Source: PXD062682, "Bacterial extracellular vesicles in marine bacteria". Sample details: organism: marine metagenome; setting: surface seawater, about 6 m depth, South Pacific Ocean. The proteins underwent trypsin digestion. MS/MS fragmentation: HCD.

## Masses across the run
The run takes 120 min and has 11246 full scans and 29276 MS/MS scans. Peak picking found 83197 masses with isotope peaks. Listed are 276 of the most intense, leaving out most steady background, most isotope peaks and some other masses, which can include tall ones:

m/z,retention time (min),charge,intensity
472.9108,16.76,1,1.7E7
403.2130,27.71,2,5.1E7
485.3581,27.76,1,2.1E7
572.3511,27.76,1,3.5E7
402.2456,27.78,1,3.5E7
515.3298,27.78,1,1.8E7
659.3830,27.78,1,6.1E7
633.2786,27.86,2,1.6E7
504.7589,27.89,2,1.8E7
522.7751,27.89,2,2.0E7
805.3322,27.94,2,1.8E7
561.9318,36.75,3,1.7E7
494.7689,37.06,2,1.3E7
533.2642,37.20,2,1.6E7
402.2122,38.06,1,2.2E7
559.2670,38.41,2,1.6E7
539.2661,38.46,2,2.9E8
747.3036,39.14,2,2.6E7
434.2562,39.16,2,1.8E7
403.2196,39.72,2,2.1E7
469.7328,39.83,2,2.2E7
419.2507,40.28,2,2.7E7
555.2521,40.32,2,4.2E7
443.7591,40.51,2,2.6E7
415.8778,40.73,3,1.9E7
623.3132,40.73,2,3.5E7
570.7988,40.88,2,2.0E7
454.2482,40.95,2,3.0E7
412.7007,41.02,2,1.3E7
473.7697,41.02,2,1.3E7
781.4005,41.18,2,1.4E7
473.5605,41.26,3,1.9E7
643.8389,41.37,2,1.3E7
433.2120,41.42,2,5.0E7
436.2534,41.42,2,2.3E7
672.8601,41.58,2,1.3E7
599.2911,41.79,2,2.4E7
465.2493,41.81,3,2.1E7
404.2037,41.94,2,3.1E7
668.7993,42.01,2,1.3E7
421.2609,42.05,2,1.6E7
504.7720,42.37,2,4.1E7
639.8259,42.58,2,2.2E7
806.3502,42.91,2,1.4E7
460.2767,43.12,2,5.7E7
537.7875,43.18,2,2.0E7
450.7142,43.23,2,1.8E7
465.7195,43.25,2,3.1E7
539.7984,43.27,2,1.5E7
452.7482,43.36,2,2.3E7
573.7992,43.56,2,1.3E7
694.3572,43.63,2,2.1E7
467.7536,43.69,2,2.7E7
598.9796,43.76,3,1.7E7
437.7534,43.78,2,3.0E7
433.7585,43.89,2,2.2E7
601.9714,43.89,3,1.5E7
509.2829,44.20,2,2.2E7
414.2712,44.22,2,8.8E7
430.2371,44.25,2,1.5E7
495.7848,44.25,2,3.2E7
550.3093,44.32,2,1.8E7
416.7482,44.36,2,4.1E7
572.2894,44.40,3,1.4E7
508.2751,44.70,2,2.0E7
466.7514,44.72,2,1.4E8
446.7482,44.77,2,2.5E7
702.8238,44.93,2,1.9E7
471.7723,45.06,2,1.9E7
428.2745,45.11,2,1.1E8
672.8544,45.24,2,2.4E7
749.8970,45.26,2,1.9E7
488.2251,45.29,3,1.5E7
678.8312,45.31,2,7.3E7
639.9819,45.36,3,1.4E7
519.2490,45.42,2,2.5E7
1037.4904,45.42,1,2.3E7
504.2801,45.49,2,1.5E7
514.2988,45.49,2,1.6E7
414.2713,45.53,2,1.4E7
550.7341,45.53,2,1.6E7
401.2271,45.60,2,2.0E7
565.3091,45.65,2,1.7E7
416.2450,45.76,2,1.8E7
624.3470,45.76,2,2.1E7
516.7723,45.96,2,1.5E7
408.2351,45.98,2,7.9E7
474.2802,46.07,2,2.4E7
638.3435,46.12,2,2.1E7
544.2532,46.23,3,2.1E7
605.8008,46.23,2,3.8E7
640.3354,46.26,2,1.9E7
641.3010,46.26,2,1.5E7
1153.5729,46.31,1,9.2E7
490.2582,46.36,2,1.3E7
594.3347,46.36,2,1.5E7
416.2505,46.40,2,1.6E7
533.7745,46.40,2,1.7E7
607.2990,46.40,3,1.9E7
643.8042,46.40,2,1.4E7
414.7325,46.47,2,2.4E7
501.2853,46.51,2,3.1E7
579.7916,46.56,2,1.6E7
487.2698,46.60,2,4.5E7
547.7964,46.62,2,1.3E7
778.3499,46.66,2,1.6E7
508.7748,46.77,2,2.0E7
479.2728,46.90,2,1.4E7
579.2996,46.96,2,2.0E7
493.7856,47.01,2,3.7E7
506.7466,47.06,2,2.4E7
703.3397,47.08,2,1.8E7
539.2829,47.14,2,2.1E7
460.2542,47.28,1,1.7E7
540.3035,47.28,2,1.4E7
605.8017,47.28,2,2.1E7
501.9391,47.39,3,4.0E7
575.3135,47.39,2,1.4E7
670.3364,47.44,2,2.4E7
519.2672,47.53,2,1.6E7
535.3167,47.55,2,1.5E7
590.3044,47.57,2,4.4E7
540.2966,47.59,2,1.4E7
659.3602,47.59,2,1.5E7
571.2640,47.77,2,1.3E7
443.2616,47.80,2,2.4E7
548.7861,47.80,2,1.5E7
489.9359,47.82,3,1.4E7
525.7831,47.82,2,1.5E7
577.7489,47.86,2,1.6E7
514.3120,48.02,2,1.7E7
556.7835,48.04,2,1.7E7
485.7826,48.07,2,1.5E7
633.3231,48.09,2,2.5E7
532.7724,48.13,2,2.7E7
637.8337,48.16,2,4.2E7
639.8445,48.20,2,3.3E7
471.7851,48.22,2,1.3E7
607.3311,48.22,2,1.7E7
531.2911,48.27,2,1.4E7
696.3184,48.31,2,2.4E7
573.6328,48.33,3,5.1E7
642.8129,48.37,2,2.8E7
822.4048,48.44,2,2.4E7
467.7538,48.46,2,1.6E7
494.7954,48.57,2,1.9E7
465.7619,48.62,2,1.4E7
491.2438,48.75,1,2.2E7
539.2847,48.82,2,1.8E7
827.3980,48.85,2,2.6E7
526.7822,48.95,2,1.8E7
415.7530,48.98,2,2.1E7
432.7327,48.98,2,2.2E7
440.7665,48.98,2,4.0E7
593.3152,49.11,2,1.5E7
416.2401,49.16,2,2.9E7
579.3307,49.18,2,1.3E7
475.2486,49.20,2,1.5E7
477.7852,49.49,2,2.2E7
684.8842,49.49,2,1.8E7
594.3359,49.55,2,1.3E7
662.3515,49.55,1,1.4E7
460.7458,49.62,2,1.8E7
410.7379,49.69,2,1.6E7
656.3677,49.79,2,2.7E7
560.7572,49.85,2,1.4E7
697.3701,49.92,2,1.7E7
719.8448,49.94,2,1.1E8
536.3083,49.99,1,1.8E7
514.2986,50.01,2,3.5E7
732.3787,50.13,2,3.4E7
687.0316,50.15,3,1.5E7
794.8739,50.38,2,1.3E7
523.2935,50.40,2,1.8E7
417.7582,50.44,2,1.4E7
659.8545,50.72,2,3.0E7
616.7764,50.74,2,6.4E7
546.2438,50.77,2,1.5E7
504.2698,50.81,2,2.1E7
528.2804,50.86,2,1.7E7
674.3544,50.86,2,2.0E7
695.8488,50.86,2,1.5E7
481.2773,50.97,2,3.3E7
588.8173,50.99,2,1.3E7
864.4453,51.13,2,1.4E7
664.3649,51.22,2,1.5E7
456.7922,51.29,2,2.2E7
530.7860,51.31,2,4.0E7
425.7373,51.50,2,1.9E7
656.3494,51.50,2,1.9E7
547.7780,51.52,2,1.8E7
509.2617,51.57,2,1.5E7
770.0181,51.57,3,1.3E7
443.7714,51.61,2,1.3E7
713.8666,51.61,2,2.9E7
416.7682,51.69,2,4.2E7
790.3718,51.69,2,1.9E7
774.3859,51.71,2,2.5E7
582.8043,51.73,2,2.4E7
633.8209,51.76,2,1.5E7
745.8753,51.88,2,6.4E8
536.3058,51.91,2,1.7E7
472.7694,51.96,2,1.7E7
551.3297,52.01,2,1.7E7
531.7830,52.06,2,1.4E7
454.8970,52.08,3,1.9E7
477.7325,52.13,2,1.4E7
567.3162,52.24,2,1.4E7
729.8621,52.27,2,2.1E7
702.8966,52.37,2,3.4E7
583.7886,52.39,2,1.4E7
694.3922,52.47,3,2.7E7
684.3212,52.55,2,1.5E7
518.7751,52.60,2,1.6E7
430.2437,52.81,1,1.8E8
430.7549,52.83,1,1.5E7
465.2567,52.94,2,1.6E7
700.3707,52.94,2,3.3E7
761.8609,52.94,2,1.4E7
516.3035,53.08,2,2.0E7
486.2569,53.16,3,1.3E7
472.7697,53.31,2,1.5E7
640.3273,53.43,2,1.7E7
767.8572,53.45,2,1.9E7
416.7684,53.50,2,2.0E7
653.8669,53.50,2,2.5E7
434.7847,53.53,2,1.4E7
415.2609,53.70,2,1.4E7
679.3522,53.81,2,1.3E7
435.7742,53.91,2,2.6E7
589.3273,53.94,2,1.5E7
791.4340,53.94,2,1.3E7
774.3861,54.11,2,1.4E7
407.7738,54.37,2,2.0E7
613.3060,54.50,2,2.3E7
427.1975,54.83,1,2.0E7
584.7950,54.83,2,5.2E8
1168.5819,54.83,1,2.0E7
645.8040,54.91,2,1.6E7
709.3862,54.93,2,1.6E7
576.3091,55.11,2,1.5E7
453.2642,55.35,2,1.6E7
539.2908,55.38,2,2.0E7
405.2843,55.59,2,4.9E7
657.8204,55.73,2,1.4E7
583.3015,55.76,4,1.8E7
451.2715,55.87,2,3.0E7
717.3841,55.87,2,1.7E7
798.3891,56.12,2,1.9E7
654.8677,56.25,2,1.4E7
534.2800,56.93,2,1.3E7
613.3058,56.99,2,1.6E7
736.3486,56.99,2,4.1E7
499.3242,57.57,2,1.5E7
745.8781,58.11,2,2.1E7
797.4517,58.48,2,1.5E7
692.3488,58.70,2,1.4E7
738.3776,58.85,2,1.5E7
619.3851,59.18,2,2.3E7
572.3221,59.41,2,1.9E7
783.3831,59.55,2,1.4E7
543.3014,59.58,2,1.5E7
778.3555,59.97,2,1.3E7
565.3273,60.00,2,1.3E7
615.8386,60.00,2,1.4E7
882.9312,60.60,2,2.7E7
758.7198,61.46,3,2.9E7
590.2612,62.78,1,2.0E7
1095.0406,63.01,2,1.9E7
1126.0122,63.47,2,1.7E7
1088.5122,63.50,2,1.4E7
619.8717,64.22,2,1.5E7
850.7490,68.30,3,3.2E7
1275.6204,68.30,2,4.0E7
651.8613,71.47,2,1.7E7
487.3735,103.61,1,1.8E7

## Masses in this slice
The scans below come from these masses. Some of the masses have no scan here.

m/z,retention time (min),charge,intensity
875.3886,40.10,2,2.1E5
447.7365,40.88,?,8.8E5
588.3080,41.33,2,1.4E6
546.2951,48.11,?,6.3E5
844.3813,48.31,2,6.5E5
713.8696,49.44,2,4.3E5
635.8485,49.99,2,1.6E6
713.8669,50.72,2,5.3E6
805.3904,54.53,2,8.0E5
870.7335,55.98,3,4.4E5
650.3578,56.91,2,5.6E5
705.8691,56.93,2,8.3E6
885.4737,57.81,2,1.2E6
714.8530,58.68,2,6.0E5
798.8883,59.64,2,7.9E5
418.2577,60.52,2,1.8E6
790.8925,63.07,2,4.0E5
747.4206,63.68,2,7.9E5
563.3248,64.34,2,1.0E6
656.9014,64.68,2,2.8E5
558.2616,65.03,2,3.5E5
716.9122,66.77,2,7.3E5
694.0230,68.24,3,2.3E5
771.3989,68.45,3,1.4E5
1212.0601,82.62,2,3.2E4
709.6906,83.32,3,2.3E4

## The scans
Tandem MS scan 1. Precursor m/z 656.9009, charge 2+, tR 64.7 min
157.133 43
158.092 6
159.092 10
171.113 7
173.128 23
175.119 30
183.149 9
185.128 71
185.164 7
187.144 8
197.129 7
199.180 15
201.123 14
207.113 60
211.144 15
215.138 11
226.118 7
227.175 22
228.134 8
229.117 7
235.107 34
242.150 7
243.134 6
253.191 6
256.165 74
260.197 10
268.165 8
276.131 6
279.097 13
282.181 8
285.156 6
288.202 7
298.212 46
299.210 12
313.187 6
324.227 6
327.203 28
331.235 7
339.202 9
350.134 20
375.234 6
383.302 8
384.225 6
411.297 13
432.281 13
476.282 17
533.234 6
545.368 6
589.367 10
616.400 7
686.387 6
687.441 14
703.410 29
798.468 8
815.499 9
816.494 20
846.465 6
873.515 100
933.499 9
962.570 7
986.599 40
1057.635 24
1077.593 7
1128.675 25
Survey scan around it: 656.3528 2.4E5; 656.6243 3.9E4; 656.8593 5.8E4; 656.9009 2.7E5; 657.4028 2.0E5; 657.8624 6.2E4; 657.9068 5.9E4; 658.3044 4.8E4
Call: ALAALGLNITSIR
Assignment confidence: 99%
Explained peaks: 175.119 is y(1) +R | 288.202 is y(2) +I | 375.234 is y(3) +S | 476.282 is y(4) +T | 589.367 is y(5) +I | 703.410 is y(6) +N | 816.494 is y(7) +L | 873.515 is y(8) +G | 986.599 is y(9) +L | 1057.635 is y(10) +A | 1128.675 is y(11) +A | 185.128 is b(2) +AL | 256.165 is b(3) +A | 327.203 is b(4) +A | 158.092 is y(1)-NH3 | 686.387 is y(6)-NH3 | 157.133 is a(2) | 299.210 is a(4) | 171.113 is LG internal | 173.128 is SI-CO internal | 187.144 is IT-CO internal | 197.129 is IT-H2O internal | 201.123 is SI internal | 215.138 is IT internal | 228.134 is LN internal | 242.150 is ALG internal | 285.156 is GLN internal | 313.187 is AALG internal

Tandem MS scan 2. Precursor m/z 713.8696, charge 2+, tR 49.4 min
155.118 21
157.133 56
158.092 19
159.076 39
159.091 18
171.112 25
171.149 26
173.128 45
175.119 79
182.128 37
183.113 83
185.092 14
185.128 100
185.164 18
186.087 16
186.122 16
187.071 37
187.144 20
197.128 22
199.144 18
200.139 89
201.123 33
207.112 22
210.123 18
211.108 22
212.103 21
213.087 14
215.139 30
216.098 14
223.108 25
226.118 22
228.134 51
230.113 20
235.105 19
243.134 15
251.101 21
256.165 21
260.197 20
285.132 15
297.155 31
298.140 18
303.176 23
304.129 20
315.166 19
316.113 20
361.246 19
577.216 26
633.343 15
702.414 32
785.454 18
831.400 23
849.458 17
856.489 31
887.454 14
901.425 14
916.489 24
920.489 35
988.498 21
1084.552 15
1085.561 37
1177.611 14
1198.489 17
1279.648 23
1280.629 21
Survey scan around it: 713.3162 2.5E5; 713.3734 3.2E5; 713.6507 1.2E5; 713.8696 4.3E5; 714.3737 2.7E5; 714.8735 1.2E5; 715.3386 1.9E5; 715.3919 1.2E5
Call: IAASYAM[Oxidation]GNGLTLK at M+1
Assignment confidence: 90%
Explained peaks: 260.197 is y(2) +LK | 361.246 is y(3) +T | 702.414 is y(7) | 849.458 is y(8) +M[Oxidation] | 920.489 is y(9) +A | 185.128 is b(2) +IA | 256.165 is b(3) +A | 1279.648 is b(13) | 785.454 is y(8)-CH4SO | 856.489 is y(9)-CH4SO | 831.400 is b(9)-CH4SO | 157.133 is a(2)

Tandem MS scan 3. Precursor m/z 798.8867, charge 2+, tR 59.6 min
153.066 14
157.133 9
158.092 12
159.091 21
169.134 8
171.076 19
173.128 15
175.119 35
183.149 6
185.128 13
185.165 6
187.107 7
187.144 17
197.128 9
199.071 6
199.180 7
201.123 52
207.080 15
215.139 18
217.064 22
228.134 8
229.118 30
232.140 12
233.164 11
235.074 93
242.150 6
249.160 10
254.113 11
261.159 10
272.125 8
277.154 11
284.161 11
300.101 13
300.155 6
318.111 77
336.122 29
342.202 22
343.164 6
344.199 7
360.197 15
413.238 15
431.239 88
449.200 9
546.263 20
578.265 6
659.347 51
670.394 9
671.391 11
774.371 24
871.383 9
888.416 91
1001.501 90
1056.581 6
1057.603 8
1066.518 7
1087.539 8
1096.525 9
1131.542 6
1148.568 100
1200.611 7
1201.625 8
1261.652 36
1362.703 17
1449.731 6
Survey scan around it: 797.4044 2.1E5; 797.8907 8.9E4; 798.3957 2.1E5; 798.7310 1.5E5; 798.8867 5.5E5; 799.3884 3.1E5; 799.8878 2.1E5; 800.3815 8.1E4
Call: M[Oxidation]STLFINDLDAGAGR
Assignment confidence: 99%
Explained peaks: 175.119 is y(1) +R | 232.140 is y(2) +G | 360.197 is y(4) +GA | 431.239 is y(5) +A | 546.263 is y(6) +D | 659.347 is y(7) +L | 774.371 is y(8) +D | 888.416 is y(9) +N | 1001.501 is y(10) +I | 1148.568 is y(11) +F | 1261.652 is y(12) +L | 1362.703 is y(13) +T | 1449.731 is y(14) +S | 235.074 is b(2) +M[Oxidation]S | 336.122 is b(3) +T | 158.092 is y(1)-NH3 | 871.383 is y(9)-NH3 | 1131.542 is y(11)-NH3 | 171.076 is b(2)-CH4SO | 217.064 is b(2)-H2O | 272.125 is b(3)-CH4SO | 318.111 is b(3)-H2O | 578.265 is b(5)-H2O | 207.080 is a(2) | 187.144 is TL-CO internal | 197.128 is TL-H2O internal | 201.123 is DL-CO internal | 215.139 is TL internal | 228.134 is IN internal | 229.118 is DL internal | 233.164 is LF-CO internal | 261.159 is LF internal | 300.155 is LDA internal

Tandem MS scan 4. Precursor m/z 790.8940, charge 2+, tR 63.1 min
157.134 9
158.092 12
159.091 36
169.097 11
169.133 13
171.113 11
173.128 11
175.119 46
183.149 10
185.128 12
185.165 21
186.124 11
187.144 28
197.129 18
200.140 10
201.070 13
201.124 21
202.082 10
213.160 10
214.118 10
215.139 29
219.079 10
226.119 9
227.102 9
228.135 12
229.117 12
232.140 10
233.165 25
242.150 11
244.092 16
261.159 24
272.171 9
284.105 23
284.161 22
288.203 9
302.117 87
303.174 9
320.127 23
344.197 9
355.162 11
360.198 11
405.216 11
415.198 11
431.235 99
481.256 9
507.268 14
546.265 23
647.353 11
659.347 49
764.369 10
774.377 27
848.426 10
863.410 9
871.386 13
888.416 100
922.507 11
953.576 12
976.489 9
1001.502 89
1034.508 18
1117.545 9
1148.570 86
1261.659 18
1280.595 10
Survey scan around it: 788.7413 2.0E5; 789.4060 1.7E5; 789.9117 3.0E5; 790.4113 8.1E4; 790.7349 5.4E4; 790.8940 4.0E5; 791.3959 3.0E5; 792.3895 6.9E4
Against scan 3, this peptide measures about 15.99 Da lighter. Shared peaks include that scan's y(5), y(6), y(7), y(8), y(9), y(10), y(11) and y(12).
Call: MSTLFINDLDAGAGR
Assignment confidence: 99%
Explained peaks: 175.119 is y(1) +R | 232.140 is y(2) +G | 303.174 is y(3) +A | 360.198 is y(4) +G | 431.235 is y(5) +A | 546.265 is y(6) +D | 659.347 is y(7) +L | 774.377 is y(8) +D | 888.416 is y(9) +N | 1001.502 is y(10) +I | 1148.570 is y(11) +F | 1261.659 is y(12) +L | 219.079 is b(2) +MS | 320.127 is b(3) +T | 158.092 is y(1)-NH3 | 871.386 is y(9)-NH3 | 201.070 is b(2)-H2O | 302.117 is b(3)-H2O | 415.198 is b(4)-H2O | 187.144 is TL-CO internal | 197.129 is TL-H2O internal | 200.140 is IN-CO internal | 201.124 is DL-CO internal | 215.139 is TL internal | 228.135 is IN internal | 229.117 is DL internal | 233.165 is LF-CO internal | 244.092 is DAG internal | 261.159 is LF internal

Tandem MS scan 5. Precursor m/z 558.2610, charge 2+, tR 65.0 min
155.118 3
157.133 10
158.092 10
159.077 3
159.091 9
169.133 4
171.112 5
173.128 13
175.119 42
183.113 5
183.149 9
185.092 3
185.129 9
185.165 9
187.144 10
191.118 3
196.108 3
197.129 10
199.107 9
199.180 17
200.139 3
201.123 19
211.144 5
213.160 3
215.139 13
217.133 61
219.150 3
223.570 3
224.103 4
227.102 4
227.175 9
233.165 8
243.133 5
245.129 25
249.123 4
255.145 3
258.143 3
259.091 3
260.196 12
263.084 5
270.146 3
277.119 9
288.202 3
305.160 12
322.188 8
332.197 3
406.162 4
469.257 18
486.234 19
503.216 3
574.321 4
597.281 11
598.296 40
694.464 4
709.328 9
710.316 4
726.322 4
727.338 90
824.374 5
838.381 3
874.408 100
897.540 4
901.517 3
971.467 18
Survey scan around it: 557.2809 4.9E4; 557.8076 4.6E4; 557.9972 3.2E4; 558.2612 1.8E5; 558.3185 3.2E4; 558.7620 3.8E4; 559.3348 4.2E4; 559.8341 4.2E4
Call: GSPFEEFFR
Assignment confidence: 99%
Explained peaks: 175.119 is y(1) +R | 322.188 is y(2) +F | 469.257 is y(3) +F | 598.296 is y(4) +E | 727.338 is y(5) +E | 874.408 is y(6) +F | 971.467 is y(7) +P | 486.234 is y(7)^2 | 158.092 is y(1)-NH3 | 305.160 is y(2)-NH3 | 709.328 is y(5)-H2O | 710.316 is y(5)-NH3 | 224.103 is b(3)-H2O | 185.092 is SP internal | 217.133 is PF-CO internal | 245.129 is PF internal | 249.123 is FE-CO internal | 259.091 is EE internal | 277.119 is FE internal | 406.162 is FEE internal | 503.216 is PFEE internal

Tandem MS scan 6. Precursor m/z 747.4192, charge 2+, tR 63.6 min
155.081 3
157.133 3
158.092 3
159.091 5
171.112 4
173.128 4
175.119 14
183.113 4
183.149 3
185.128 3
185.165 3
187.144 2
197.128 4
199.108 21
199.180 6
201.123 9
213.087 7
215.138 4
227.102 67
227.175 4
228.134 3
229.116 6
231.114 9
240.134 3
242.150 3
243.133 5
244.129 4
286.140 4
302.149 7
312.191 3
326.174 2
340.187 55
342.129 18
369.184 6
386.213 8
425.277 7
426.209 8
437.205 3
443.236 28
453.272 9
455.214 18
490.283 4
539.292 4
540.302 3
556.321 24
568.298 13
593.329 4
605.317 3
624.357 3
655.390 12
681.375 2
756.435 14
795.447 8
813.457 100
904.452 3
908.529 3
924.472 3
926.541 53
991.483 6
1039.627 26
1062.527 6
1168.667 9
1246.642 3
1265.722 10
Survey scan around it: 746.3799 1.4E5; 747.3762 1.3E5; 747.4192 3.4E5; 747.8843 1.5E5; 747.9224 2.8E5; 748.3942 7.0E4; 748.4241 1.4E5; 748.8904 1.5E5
Call: IDPELIGTVIGPGGR
Assignment confidence: 99%
Explained peaks: 175.119 is y(1) +R | 386.213 is y(4) +PGG | 443.236 is y(5) +G | 556.321 is y(6) +I | 655.390 is y(7) +V | 756.435 is y(8) +T | 813.457 is y(9) +G | 926.541 is y(10) +I | 1039.627 is y(11) +L | 1168.667 is y(12) +E | 1265.722 is y(13) +P | 229.116 is b(2) +ID | 326.174 is b(3) +P | 455.214 is b(4) +E | 568.298 is b(5) +L | 681.375 is b(6) +I | 158.092 is y(1)-NH3 | 369.184 is y(4)-NH3 | 426.209 is y(5)-NH3 | 539.292 is y(6)-NH3 | 795.447 is y(9)-H2O | 908.529 is y(10)-H2O | 624.357 is y(13)-H2O^2 | 437.205 is b(4)-H2O | 201.123 is a(2) | 540.302 is a(5) | 155.081 is GP internal | 171.112 is IG internal | 199.108 is PE-CO internal | 199.180 is LI-CO internal | 213.087 is DP internal | 215.138 is EL-CO internal | 227.102 is PE internal | 227.175 is LI internal | 243.133 is EL internal | 340.187 is PEL internal | 342.129 is DPE internal | 453.272 is PELI internal

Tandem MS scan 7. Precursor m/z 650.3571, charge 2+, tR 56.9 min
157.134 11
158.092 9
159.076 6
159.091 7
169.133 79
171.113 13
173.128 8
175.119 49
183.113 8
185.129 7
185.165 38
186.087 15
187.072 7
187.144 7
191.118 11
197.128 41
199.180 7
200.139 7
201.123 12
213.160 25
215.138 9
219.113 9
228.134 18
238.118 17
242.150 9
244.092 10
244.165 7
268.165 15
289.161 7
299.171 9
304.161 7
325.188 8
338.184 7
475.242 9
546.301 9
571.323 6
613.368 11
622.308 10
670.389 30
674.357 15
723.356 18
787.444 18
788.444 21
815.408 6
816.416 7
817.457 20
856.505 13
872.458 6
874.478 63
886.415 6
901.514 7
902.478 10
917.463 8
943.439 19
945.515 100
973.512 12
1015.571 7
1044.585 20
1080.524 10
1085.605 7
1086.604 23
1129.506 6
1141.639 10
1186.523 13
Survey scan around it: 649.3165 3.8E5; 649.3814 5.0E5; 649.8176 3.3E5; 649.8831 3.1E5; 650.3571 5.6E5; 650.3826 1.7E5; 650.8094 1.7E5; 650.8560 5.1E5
Call: GTPVAGFGPLVER
Assignment confidence: 99%
Explained peaks: 175.119 is y(1) +R | 304.161 is y(2) +E | 613.368 is y(5) +PLV | 670.389 is y(6) +G | 817.457 is y(7) +F | 874.478 is y(8) +G | 945.515 is y(9) +A | 1044.585 is y(10) +V | 1141.639 is y(11) +P | 571.323 is y(11)^2 | 159.076 is b(2) +GT | 158.092 is y(1)-NH3 | 238.118 is b(3)-H2O | 228.134 is a(3) | 268.165 is PVA internal | 325.188 is PVAG internal

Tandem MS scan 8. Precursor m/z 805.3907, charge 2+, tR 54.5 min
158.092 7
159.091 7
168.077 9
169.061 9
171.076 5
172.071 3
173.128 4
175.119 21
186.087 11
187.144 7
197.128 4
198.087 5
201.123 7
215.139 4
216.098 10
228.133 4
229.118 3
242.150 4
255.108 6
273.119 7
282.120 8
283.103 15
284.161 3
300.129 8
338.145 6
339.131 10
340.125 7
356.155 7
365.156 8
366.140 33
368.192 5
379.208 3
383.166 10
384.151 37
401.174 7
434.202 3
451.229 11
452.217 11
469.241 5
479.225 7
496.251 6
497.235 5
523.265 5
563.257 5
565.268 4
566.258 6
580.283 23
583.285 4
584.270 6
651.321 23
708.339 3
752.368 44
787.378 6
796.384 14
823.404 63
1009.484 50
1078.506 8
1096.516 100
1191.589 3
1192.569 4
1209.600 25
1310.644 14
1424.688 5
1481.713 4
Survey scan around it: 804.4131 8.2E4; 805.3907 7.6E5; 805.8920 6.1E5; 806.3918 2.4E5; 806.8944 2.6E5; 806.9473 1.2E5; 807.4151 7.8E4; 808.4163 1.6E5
Call: QGNTLSWATAGGSGFR
Assignment confidence: 99%
Explained peaks: 175.119 is y(1) +R | 379.208 is y(3) +GF | 523.265 is y(5) +GS | 580.283 is y(6) +G | 651.321 is y(7) +A | 752.368 is y(8) +T | 823.404 is y(9) +A | 1009.484 is y(10) +W | 1096.516 is y(11) +S | 1209.600 is y(12) +L | 1310.644 is y(13) +T | 1424.688 is y(14) +N | 1481.713 is y(15) +G | 186.087 is b(2) +QG | 300.129 is b(3) +N | 401.174 is b(4) +T | 787.378 is b(7) +LSW | 563.257 is y(6)-NH3 | 1078.506 is y(11)-H2O | 1191.589 is y(12)-H2O | 1192.569 is y(12)-NH3 | 168.077 is b(2)-H2O | 169.061 is b(2)-NH3 | 282.120 is b(3)-H2O | 283.103 is b(3)-NH3 | 383.166 is b(4)-H2O | 384.151 is b(4)-NH3 | 496.251 is b(5)-H2O | 497.235 is b(5)-NH3 | 583.285 is b(6)-H2O | 584.270 is b(6)-NH3 | 158.092 is a(2) | 796.384 is prec-H2O^2 | 172.071 is GN internal | 173.128 is LS-CO internal | 187.144 is TL-CO internal | 197.128 is TL-H2O internal | 198.087 is NT-H2O internal | 201.123 is LS internal | 215.139 is TL internal | 216.098 is NT internal | 255.108 is GNT-H2O internal | 273.119 is GNT internal | 159.091 is immonium W

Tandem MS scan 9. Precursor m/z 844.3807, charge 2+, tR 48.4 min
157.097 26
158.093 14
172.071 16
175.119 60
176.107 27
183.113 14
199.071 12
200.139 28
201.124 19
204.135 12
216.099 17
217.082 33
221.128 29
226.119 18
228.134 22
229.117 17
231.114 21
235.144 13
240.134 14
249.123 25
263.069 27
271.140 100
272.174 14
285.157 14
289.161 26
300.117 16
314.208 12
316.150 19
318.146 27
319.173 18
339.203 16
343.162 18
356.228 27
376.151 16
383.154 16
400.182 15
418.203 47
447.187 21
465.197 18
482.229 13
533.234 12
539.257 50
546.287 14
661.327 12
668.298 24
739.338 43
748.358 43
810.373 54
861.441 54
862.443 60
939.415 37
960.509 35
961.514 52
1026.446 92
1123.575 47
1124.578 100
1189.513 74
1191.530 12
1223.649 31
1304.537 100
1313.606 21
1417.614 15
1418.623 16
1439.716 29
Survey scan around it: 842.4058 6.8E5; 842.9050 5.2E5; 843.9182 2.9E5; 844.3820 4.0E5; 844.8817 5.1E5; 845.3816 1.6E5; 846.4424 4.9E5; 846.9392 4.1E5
Call: VGNIDYSEAAEGYSGR
Assignment confidence: 99%
Explained peaks: 175.119 is y(1) +R | 319.173 is y(3) +SG | 539.257 is y(5) +GY | 668.298 is y(6) +E | 739.338 is y(7) +A | 810.373 is y(8) +A | 939.415 is y(9) +E | 1026.446 is y(10) +S | 1189.513 is y(11) +Y | 1304.537 is y(12) +D | 1417.614 is y(13) +I | 157.097 is b(2) +VG | 271.140 is b(3) +N | 158.093 is y(1)-NH3 | 285.157 is GNI internal | 343.162 is NID internal | 400.182 is GNID internal | 1418.623 is y(13) M+1

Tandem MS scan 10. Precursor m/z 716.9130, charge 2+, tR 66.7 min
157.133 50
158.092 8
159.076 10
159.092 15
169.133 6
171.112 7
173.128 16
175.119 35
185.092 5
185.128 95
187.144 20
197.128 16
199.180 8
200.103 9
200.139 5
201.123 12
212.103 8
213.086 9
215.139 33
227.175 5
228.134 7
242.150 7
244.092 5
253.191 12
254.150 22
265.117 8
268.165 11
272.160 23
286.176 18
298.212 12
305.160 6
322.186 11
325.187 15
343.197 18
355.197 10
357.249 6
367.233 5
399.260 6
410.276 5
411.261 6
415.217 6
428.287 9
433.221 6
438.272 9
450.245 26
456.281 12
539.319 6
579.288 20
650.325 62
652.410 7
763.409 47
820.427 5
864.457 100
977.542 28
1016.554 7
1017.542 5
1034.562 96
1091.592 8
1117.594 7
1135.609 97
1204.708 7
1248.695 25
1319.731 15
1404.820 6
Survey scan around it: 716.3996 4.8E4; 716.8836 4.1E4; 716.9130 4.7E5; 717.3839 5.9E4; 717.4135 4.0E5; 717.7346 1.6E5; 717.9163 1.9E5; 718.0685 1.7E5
Call: IALTGLTLAEQFR
Assignment confidence: 99%
Explained peaks: 175.119 is y(1) +R | 322.186 is y(2) +F | 450.245 is y(3) +Q | 579.288 is y(4) +E | 650.325 is y(5) +A | 763.409 is y(6) +L | 864.457 is y(7) +T | 977.542 is y(8) +L | 1034.562 is y(9) +G | 1135.609 is y(10) +T | 1248.695 is y(11) +L | 1319.731 is y(12) +A | 185.128 is b(2) +IA | 298.212 is b(3) +L | 399.260 is b(4) +T | 456.281 is b(5) +G | 158.092 is y(1)-NH3 | 305.160 is y(2)-NH3 | 433.221 is y(3)-NH3 | 1016.554 is y(9)-H2O | 1017.542 is y(9)-NH3 | 1117.594 is y(10)-H2O | 438.272 is b(5)-H2O | 157.133 is a(2) | 428.287 is a(5) | 159.076 is TG internal | 171.112 is GL internal | 187.144 is LT-CO internal | 197.128 is LT-H2O internal | 215.139 is LT internal | 254.150 is LTG-H2O internal | 268.165 is ALT-H2O internal | 272.160 is LTG internal | 286.176 is ALT internal | 343.197 is ALTG internal | 415.217 is TLAE internal

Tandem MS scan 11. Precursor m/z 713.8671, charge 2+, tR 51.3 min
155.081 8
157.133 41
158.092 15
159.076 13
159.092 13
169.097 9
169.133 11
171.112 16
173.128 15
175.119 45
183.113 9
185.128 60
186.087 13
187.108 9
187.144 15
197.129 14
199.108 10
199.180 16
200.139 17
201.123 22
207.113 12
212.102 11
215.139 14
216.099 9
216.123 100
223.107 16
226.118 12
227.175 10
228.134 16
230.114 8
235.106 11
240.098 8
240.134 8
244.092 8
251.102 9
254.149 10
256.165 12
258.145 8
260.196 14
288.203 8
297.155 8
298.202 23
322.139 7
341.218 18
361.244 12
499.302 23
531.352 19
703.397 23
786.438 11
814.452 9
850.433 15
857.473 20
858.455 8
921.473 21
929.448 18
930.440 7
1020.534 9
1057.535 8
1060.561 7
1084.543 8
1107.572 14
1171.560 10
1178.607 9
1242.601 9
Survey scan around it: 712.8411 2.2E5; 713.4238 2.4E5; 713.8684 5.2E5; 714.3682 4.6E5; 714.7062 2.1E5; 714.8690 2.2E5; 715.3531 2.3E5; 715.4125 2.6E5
Call: IAASYAM[Oxidation]GN[Deamidated]GLTLK
Assignment confidence: 98%
Explained peaks: 260.196 is y(2) +LK | 361.244 is y(3) +T | 531.352 is y(5) +GL | 703.397 is y(7) +GN[Deamidated] | 850.433 is y(8) +M[Oxidation] | 921.473 is y(9) +A | 1084.543 is y(10) +Y | 1171.560 is y(11) +S | 1242.601 is y(12) +A | 185.128 is b(2) +IA | 256.165 is b(3) +A | 786.438 is y(8)-CH4SO | 857.473 is y(9)-CH4SO | 1020.534 is y(10)-CH4SO | 1107.572 is y(11)-CH4SO | 1178.607 is y(12)-CH4SO | 157.133 is a(2) | 212.102 is AAS-H2O internal | 230.114 is AAS internal | 322.139 is ASY internal

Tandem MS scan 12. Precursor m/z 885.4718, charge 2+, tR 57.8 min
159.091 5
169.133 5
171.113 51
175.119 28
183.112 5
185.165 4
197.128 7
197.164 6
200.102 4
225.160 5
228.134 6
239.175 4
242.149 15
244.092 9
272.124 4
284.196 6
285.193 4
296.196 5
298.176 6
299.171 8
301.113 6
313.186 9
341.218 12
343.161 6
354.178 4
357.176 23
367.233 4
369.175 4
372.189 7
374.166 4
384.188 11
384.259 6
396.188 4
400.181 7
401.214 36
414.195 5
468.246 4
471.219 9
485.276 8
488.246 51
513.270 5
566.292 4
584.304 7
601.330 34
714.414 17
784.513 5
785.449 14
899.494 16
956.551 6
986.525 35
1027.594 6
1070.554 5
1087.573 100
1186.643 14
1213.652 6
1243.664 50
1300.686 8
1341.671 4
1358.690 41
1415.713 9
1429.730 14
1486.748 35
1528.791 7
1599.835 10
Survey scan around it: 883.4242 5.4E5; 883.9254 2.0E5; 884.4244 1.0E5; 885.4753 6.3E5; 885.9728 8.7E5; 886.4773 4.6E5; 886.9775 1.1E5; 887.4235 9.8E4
Call: AVLGADGVTSNAILSPER
Assignment confidence: 99%
Explained peaks: 175.119 is y(1) +R | 401.214 is y(3) +PE | 488.246 is y(4) +S | 601.330 is y(5) +L | 714.414 is y(6) +I | 785.449 is y(7) +A | 899.494 is y(8) +N | 986.525 is y(9) +S | 1087.573 is y(10) +T | 1186.643 is y(11) +V | 1243.664 is y(12) +G | 1358.690 is y(13) +D | 1429.730 is y(14) +A | 1486.748 is y(15) +G | 1599.835 is y(16) +L | 171.113 is b(2) +AV | 284.196 is b(3) +L | 341.218 is b(4) +G | 584.304 is b(7) +ADG | 384.188 is y(3)-NH3 | 471.219 is y(4)-NH3 | 1070.554 is y(10)-NH3 | 1341.671 is y(13)-NH3 | 566.292 is b(7)-H2O | 242.149 is LGA internal | 244.092 is GAD internal | 272.124 is DGV internal | 298.176 is LSP internal | 299.171 is NAI internal | 301.113 is GADG internal | 343.161 is ADGV internal | 357.176 is LGAD internal | 374.166 is TSNA internal

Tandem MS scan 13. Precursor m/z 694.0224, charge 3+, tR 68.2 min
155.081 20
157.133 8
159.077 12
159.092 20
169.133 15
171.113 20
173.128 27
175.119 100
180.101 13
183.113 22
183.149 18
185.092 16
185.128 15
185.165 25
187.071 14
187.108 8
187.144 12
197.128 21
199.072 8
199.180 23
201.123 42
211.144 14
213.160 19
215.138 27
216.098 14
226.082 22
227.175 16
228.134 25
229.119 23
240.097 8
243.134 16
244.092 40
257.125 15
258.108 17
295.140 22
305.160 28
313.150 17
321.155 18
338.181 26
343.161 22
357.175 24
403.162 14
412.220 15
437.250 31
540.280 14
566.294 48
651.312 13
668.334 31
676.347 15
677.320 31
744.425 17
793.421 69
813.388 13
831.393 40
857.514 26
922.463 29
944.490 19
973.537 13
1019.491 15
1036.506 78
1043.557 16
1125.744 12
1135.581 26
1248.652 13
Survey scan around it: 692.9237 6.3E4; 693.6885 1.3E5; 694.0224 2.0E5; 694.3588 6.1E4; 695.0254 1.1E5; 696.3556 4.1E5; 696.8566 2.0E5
Call: GPSAVQQYLVNEVQEVYR at M+1
Assignment confidence: 99%
Explained peaks: 175.119 is y(1) +R | 338.181 is y(2) +Y | 437.250 is y(3) +V | 566.294 is y(4) +E | 793.421 is y(6) +VQ | 922.463 is y(7) +E | 1036.506 is y(8) +N | 1135.581 is y(9) +V | 1248.652 is y(10) +L | 155.081 is b(2) +GP | 313.150 is b(4) +SA | 412.220 is b(5) +V | 540.280 is b(6) +Q | 668.334 is b(7) +Q | 831.393 is b(8) +Y | 944.490 is b(9) +L | 1043.557 is b(10) +V | 321.155 is y(2)-NH3 | 676.347 is y(5)-H2O | 677.320 is y(5)-NH3 | 1019.491 is y(8)-NH3 | 295.140 is b(4)-H2O | 651.312 is b(7)-NH3 | 813.388 is b(8)-H2O | 159.077 is SA internal | 171.113 is AV internal | 185.092 is PS internal | 185.165 is LV-CO internal | 201.123 is EV-CO internal | 213.160 is LV internal | 216.098 is NE-CO internal | 226.082 is NE-H2O internal | 228.134 is VQ internal | 229.119 is EV internal | 240.097 is QE-H2O internal | 244.092 is NE internal | 257.125 is QQ internal | 258.108 is QE internal | 343.161 is VNE internal | 357.175 is EVQ internal

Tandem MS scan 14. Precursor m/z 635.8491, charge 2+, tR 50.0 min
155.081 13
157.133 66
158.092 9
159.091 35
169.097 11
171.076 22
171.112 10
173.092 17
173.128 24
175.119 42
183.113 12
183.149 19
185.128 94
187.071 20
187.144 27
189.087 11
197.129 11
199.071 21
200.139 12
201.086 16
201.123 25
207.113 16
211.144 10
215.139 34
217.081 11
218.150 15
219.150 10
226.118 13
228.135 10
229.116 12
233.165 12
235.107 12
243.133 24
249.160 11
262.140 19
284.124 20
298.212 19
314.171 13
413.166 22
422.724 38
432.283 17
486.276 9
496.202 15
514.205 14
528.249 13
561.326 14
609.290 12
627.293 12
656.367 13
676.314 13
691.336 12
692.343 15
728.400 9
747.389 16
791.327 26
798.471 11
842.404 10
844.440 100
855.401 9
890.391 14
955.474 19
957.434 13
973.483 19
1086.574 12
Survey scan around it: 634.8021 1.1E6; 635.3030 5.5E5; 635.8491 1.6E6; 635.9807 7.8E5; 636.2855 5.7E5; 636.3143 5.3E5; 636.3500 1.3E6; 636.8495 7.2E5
Call: IAIEPADETLAK
Assignment confidence: 95%
Explained peaks: 218.150 is y(2) +AK | 432.283 is y(4) +TL | 561.326 is y(5) +E | 747.389 is y(7) +AD | 844.440 is y(8) +P | 422.724 is y(8)^2 | 973.483 is y(9) +E | 1086.574 is y(10) +I | 185.128 is b(2) +IA | 298.212 is b(3) +I | 200.139 is y(2)-H2O | 201.123 is y(2)-NH3 | 955.474 is y(9)-H2O | 157.133 is a(2) | 284.124 is PAD internal | 314.171 is AIE internal | 413.166 is EPAD internal | 627.293 is PADETL internal

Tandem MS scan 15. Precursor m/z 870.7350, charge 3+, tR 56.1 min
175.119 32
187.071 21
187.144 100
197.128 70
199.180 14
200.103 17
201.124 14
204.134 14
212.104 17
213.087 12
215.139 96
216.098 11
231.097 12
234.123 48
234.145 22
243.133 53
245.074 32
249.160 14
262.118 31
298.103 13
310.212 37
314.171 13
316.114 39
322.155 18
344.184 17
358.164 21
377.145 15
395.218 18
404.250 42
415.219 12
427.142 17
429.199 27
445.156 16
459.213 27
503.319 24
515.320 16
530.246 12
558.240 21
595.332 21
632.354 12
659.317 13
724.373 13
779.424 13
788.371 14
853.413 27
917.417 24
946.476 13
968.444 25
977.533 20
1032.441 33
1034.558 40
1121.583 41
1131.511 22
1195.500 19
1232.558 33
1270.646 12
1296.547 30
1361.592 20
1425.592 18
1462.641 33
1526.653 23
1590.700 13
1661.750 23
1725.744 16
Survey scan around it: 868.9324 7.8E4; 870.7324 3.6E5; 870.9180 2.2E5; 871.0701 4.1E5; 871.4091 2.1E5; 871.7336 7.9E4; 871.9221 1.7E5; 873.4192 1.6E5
Call: ITLEADEIAQTETYDEESLHM[Oxidation]R
Assignment confidence: 99%
Explained peaks: 175.119 is y(1) +R | 322.155 is y(2) +M[Oxidation] | 459.213 is y(3) +H | 788.371 is y(6) +ESL | 917.417 is y(7) +E | 1032.441 is y(8) +D | 1195.500 is y(9) +Y | 1296.547 is y(10) +T | 1425.592 is y(11) +E | 1526.653 is y(12) +T | 1725.744 is y(14) +AQ | 215.139 is b(2) +IT | 395.218 is y(3)-CH4SO | 595.332 is y(5)-CH4SO | 724.373 is y(6)-CH4SO | 853.413 is y(7)-CH4SO | 968.444 is y(8)-CH4SO | 1131.511 is y(9)-CH4SO | 1232.558 is y(10)-CH4SO | 1361.592 is y(11)-CH4SO | 1462.641 is y(12)-CH4SO | 1590.700 is y(13)-CH4SO | 1661.750 is y(14)-CH4SO | 197.128 is b(2)-H2O | 310.212 is b(3)-H2O | 187.144 is a(2) | 298.103 is EAD-H2O internal | 314.171 is LEA internal | 316.114 is EAD internal | 344.184 is TLE internal | 358.164 is DEI internal | 415.219 is TLEA internal | 429.199 is LEAD internal | 445.156 is EADE internal

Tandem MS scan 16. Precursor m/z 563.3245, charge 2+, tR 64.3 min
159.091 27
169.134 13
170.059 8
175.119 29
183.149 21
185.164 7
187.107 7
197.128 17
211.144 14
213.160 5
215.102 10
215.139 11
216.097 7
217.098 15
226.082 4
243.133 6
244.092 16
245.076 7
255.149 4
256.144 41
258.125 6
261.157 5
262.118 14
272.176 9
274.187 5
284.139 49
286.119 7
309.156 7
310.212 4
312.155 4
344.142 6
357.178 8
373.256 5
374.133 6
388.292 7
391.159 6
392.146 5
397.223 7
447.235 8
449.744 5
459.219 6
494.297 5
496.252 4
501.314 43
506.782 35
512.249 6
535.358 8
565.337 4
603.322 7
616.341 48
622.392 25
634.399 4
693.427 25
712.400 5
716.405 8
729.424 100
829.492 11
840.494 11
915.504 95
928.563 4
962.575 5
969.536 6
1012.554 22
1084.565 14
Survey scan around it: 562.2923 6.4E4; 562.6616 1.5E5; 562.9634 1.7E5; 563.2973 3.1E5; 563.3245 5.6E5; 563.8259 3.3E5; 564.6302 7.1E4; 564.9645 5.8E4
Call: IPWLDQVVR
Assignment confidence: 99%
Explained peaks: 175.119 is y(1) +R | 274.187 is y(2) +V | 373.256 is y(3) +V | 501.314 is y(4) +Q | 616.341 is y(5) +D | 729.424 is y(6) +L | 915.504 is y(7) +W | 1012.554 is y(8) +P | 506.782 is y(8)^2 | 211.144 is b(2) +IP | 397.223 is b(3) +W | 712.400 is y(6)-NH3 | 449.744 is y(7)-NH3^2 | 183.149 is a(2) | 216.097 is DQ-CO internal | 244.092 is DQ internal | 256.144 is PW-CO internal | 284.139 is PW internal | 357.178 is LDQ internal | 512.249 is PWLD internal | 159.091 is immonium W

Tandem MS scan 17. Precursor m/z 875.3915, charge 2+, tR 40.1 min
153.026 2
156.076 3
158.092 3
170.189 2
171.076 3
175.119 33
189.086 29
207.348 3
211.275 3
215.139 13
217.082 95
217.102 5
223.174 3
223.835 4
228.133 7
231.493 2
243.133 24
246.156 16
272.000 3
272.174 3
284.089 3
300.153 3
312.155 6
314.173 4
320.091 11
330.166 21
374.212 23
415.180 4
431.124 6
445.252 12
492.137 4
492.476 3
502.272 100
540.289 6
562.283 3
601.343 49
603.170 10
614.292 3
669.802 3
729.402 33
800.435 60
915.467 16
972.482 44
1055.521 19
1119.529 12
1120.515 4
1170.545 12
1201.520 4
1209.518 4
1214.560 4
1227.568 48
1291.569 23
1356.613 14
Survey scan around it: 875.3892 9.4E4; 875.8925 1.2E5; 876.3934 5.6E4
Call: SELEGDM[Oxidation]GDAQVGAQAR
Assignment confidence: 99%
Explained peaks: 175.119 is y(1) +R | 246.156 is y(2) +A | 374.212 is y(3) +Q | 445.252 is y(4) +A | 502.272 is y(5) +G | 601.343 is y(6) +V | 729.402 is y(7) +Q | 800.435 is y(8) +A | 915.467 is y(9) +D | 972.482 is y(10) +G | 1119.529 is y(11) +M[Oxidation] | 1291.569 is y(13) +GD | 217.082 is b(2) +SE | 330.166 is b(3) +L | 158.092 is y(1)-NH3 | 1055.521 is y(11)-CH4SO | 1170.545 is y(12)-CH4SO | 1227.568 is y(13)-CH4SO | 1356.613 is y(14)-CH4SO | 312.155 is b(3)-H2O | 189.086 is a(2) | 215.139 is EL-CO internal | 228.133 is QV internal | 243.133 is EL internal | 300.153 is LEG internal | 320.091 is GDM[Oxidation] internal | 415.180 is LEGD internal

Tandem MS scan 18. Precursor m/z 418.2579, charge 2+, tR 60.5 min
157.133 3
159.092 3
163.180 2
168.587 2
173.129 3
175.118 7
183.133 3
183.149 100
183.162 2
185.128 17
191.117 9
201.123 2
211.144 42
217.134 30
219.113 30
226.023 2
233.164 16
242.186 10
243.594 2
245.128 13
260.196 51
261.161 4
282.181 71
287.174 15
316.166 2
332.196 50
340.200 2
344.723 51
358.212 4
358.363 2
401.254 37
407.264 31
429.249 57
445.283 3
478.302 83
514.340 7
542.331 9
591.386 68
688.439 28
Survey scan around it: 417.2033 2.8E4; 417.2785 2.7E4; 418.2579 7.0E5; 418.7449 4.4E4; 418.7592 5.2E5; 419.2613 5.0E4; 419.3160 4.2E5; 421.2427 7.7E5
Call: FPIAFIK
Assignment confidence: 95%
Explained peaks: 260.196 is y(2) +IK | 407.264 is y(3) +F | 478.302 is y(4) +A | 591.386 is y(5) +I | 688.439 is y(6) +P | 344.723 is y(6)^2 | 245.128 is b(2) +FP | 358.212 is b(3) +I | 429.249 is b(4) +A | 242.186 is y(2)-H2O | 340.200 is b(3)-H2O | 217.134 is a(2) | 401.254 is a(4) | 157.133 is IA-CO internal | 183.149 is PI-CO internal | 185.128 is IA internal | 191.117 is AF-CO internal | 211.144 is PI internal | 219.113 is AF internal | 233.164 is FI-CO internal | 261.161 is FI internal | 282.181 is PIA internal | 332.196 is IAF internal | 445.283 is IAFI internal | 542.331 is PIAFI internal

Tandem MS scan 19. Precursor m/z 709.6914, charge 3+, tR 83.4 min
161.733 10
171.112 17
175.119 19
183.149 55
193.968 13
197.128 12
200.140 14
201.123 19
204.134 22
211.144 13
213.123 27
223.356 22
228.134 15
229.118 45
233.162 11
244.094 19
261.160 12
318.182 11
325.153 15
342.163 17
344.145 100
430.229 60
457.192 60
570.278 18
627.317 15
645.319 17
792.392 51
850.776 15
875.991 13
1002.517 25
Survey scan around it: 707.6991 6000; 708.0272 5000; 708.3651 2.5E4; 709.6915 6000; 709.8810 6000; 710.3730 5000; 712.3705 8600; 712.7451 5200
Call: no peptide assigned

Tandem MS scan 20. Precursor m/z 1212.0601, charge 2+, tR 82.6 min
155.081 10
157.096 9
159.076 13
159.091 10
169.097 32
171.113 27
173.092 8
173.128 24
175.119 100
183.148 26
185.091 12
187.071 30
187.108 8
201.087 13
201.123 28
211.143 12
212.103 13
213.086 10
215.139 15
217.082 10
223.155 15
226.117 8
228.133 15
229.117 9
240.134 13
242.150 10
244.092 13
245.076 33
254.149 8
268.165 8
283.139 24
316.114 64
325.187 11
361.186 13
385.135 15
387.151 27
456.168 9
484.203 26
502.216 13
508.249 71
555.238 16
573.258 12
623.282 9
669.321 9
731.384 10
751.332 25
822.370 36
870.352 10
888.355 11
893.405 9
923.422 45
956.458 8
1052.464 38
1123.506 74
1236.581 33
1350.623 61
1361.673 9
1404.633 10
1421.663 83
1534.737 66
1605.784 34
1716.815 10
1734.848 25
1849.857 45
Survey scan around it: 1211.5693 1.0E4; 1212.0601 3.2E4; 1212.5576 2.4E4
Call: ADEASVDEALANLAETAQDFADR at M+1
Assignment confidence: 99%
Explained peaks: 175.119 is y(1) +R | 361.186 is y(3) +AD | 508.249 is y(4) +F | 623.282 is y(5) +D | 751.332 is y(6) +Q | 822.370 is y(7) +A | 923.422 is y(8) +T | 1052.464 is y(9) +E | 1123.506 is y(10) +A | 1236.581 is y(11) +L | 1350.623 is y(12) +N | 1421.663 is y(13) +A | 1534.737 is y(14) +L | 1605.784 is y(15) +A | 1734.848 is y(16) +E | 1849.857 is y(17) +D | 187.071 is b(2) +AD | 316.114 is b(3) +E | 387.151 is b(4) +A | 573.258 is b(6) +SV | 888.355 is b(9) +DEA | 1404.633 is y(13)-NH3 | 1716.815 is y(16)-H2O | 456.168 is b(5)-H2O | 555.238 is b(6)-H2O | 870.352 is b(9)-H2O | 159.076 is a(2) | 155.081 is TA-H2O internal | 169.097 is SV-H2O internal | 173.092 is TA internal | 187.108 is SV internal | 201.087 is EA internal | 217.082 is DE-CO internal | 228.133 is NL internal | 244.092 is QD internal | 245.076 is DE internal

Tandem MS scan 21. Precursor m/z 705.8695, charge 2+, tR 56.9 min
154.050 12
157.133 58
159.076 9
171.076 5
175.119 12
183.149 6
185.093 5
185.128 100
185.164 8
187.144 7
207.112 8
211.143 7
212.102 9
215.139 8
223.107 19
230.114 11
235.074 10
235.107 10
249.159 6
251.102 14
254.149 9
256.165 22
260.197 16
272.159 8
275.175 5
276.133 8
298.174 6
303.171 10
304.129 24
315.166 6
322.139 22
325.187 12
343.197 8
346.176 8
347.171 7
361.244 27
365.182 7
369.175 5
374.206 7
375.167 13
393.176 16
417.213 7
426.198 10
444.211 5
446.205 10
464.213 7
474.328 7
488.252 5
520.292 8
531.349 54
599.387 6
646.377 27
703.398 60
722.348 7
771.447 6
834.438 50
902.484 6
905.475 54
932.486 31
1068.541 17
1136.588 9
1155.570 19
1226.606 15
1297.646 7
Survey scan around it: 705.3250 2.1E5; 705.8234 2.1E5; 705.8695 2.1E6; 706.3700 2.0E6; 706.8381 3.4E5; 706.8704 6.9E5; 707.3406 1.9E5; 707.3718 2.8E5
Compared with scan 11, the neutral mass is about 16.00 Da lighter. Recurring here: scan 11's b(2), b(3), y(2), y(3), y(5) and y(7). Shifted by that mass: scan 11's y(8) to 834.438, y(9) to 905.475, y(10) to 1068.541, y(11) to 1155.570, y(12) to 1226.606.
Call: IAASYAMGN[Deamidated]GLTLK
Assignment confidence: 99%
Explained peaks: 260.197 is y(2) +LK | 361.244 is y(3) +T | 474.328 is y(4) +L | 531.349 is y(5) +G | 646.377 is y(6) +N[Deamidated] | 703.398 is y(7) +G | 834.438 is y(8) +M | 905.475 is y(9) +A | 1068.541 is y(10) +Y | 1155.570 is y(11) +S | 1226.606 is y(12) +A | 1297.646 is y(13) +A | 185.128 is b(2) +IA | 256.165 is b(3) +A | 343.197 is b(4) +S | 325.187 is b(4)-H2O | 488.252 is b(5)-H2O | 157.133 is a(2) | 159.076 is AS internal | 187.144 is LT-CO internal | 207.112 is YA-CO internal | 212.102 is AAS-H2O internal | 215.139 is LT internal | 223.107 is SY-CO internal | 230.114 is AAS internal | 235.107 is YA internal | 251.102 is SY internal | 254.149 is GLT-H2O internal | 272.159 is GLT internal | 304.129 is ASY-H2O internal | 322.139 is ASY internal | 393.176 is AASY internal

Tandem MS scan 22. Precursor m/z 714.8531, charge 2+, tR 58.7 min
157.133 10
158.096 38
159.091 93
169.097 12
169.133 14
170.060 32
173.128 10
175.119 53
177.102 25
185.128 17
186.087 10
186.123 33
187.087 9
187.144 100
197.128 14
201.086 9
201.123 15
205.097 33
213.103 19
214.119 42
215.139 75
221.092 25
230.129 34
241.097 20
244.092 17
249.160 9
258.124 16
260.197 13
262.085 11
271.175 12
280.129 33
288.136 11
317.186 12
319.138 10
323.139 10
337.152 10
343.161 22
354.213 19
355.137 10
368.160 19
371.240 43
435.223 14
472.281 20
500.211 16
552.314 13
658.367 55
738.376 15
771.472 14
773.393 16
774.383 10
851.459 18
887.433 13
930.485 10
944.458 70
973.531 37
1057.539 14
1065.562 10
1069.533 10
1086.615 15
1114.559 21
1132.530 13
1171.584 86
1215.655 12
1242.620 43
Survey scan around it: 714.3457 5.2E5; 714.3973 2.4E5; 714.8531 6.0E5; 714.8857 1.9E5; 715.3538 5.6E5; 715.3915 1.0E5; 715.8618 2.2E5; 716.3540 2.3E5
Call: WAGGLGNDWTPVR
Assignment confidence: 99%
Explained peaks: 175.119 is y(1) +R | 371.240 is y(3) +PV | 658.367 is y(5) +WT | 773.393 is y(6) +D | 887.433 is y(7) +N | 944.458 is y(8) +G | 1057.539 is y(9) +L | 1114.559 is y(10) +G | 1171.584 is y(11) +G | 1242.620 is y(12) +A | 258.124 is b(2) +WA | 354.213 is y(3)-NH3 | 230.129 is a(2) | 186.087 is AGG internal | 500.211 is DWTP internal | 159.091 is immonium W

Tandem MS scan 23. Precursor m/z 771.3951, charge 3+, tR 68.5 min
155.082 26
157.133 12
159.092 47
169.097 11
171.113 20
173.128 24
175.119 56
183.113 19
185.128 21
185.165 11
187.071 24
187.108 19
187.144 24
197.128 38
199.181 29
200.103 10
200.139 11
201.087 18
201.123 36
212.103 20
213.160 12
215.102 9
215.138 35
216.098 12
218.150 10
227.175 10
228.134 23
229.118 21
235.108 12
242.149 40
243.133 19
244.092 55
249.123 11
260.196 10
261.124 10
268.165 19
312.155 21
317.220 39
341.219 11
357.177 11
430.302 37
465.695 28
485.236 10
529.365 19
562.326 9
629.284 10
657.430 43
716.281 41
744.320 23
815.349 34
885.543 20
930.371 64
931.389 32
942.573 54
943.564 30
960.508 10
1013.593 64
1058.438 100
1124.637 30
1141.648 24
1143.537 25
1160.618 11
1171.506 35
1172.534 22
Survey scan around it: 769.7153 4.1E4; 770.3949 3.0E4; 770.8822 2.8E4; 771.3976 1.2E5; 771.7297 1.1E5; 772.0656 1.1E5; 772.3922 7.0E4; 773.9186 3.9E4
Call: ADDREEVDQLQAGDLGAVLGLK
Assignment confidence: 99%
Explained peaks: 260.196 is y(2) +LK | 317.220 is y(3) +G | 430.302 is y(4) +L | 529.365 is y(5) +V | 657.430 is y(7) +GA | 885.543 is y(9) +DL | 942.573 is y(10) +G | 1013.593 is y(11) +A | 1141.648 is y(12) +Q | 187.071 is b(2) +AD | 716.281 is b(6) | 815.349 is b(7) +V | 930.371 is b(8) +D | 465.695 is b(8)^2 | 1058.438 is b(9) +Q | 1171.506 is b(10) +L | 1124.637 is y(12)-NH3 | 562.326 is y(12)-H2O^2 | 171.113 is LG internal | 185.165 is VL-CO internal | 187.108 is VD-CO internal | 200.103 is QA internal | 201.123 is EV-CO internal | 213.160 is VL internal | 215.102 is VD internal | 216.098 is DQ-CO internal | 228.134 is GAV internal | 229.118 is EV internal | 242.149 is QL internal | 244.092 is DQ internal | 341.219 is LGAV internal | 357.177 is DQL internal | 485.236 is DQLQ internal

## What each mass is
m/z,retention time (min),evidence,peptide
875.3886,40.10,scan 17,SELEGDM[Oxidation]GDAQVGAQAR
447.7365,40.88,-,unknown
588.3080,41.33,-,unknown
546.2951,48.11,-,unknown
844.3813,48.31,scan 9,VGNIDYSEAAEGYSGR
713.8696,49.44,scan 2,IAASYAM[Oxidation]GNGLTLK at M+1
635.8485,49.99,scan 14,IAIEPADETLAK
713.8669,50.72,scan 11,IAASYAM[Oxidation]GN[Deamidated]GLTLK
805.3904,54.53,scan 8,QGNTLSWATAGGSGFR
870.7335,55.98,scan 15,ITLEADEIAQTETYDEESLHM[Oxidation]R
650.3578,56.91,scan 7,GTPVAGFGPLVER
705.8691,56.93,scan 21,IAASYAMGN[Deamidated]GLTLK
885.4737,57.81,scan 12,AVLGADGVTSNAILSPER
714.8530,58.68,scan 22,WAGGLGNDWTPVR
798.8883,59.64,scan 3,M[Oxidation]STLFINDLDAGAGR
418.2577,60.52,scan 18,FPIAFIK
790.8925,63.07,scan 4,MSTLFINDLDAGAGR
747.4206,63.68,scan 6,IDPELIGTVIGPGGR
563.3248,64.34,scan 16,IPWLDQVVR
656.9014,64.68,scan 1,ALAALGLNITSIR
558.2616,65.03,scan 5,GSPFEEFFR
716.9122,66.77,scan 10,IALTGLTLAEQFR
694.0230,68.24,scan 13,GPSAVQQYLVNEVQEVYR at M+1
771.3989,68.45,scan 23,ADDREEVDQLQAGDLGAVLGLK
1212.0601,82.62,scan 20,ADEASVDEALANLAETAQDFADR at M+1
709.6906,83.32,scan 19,unknown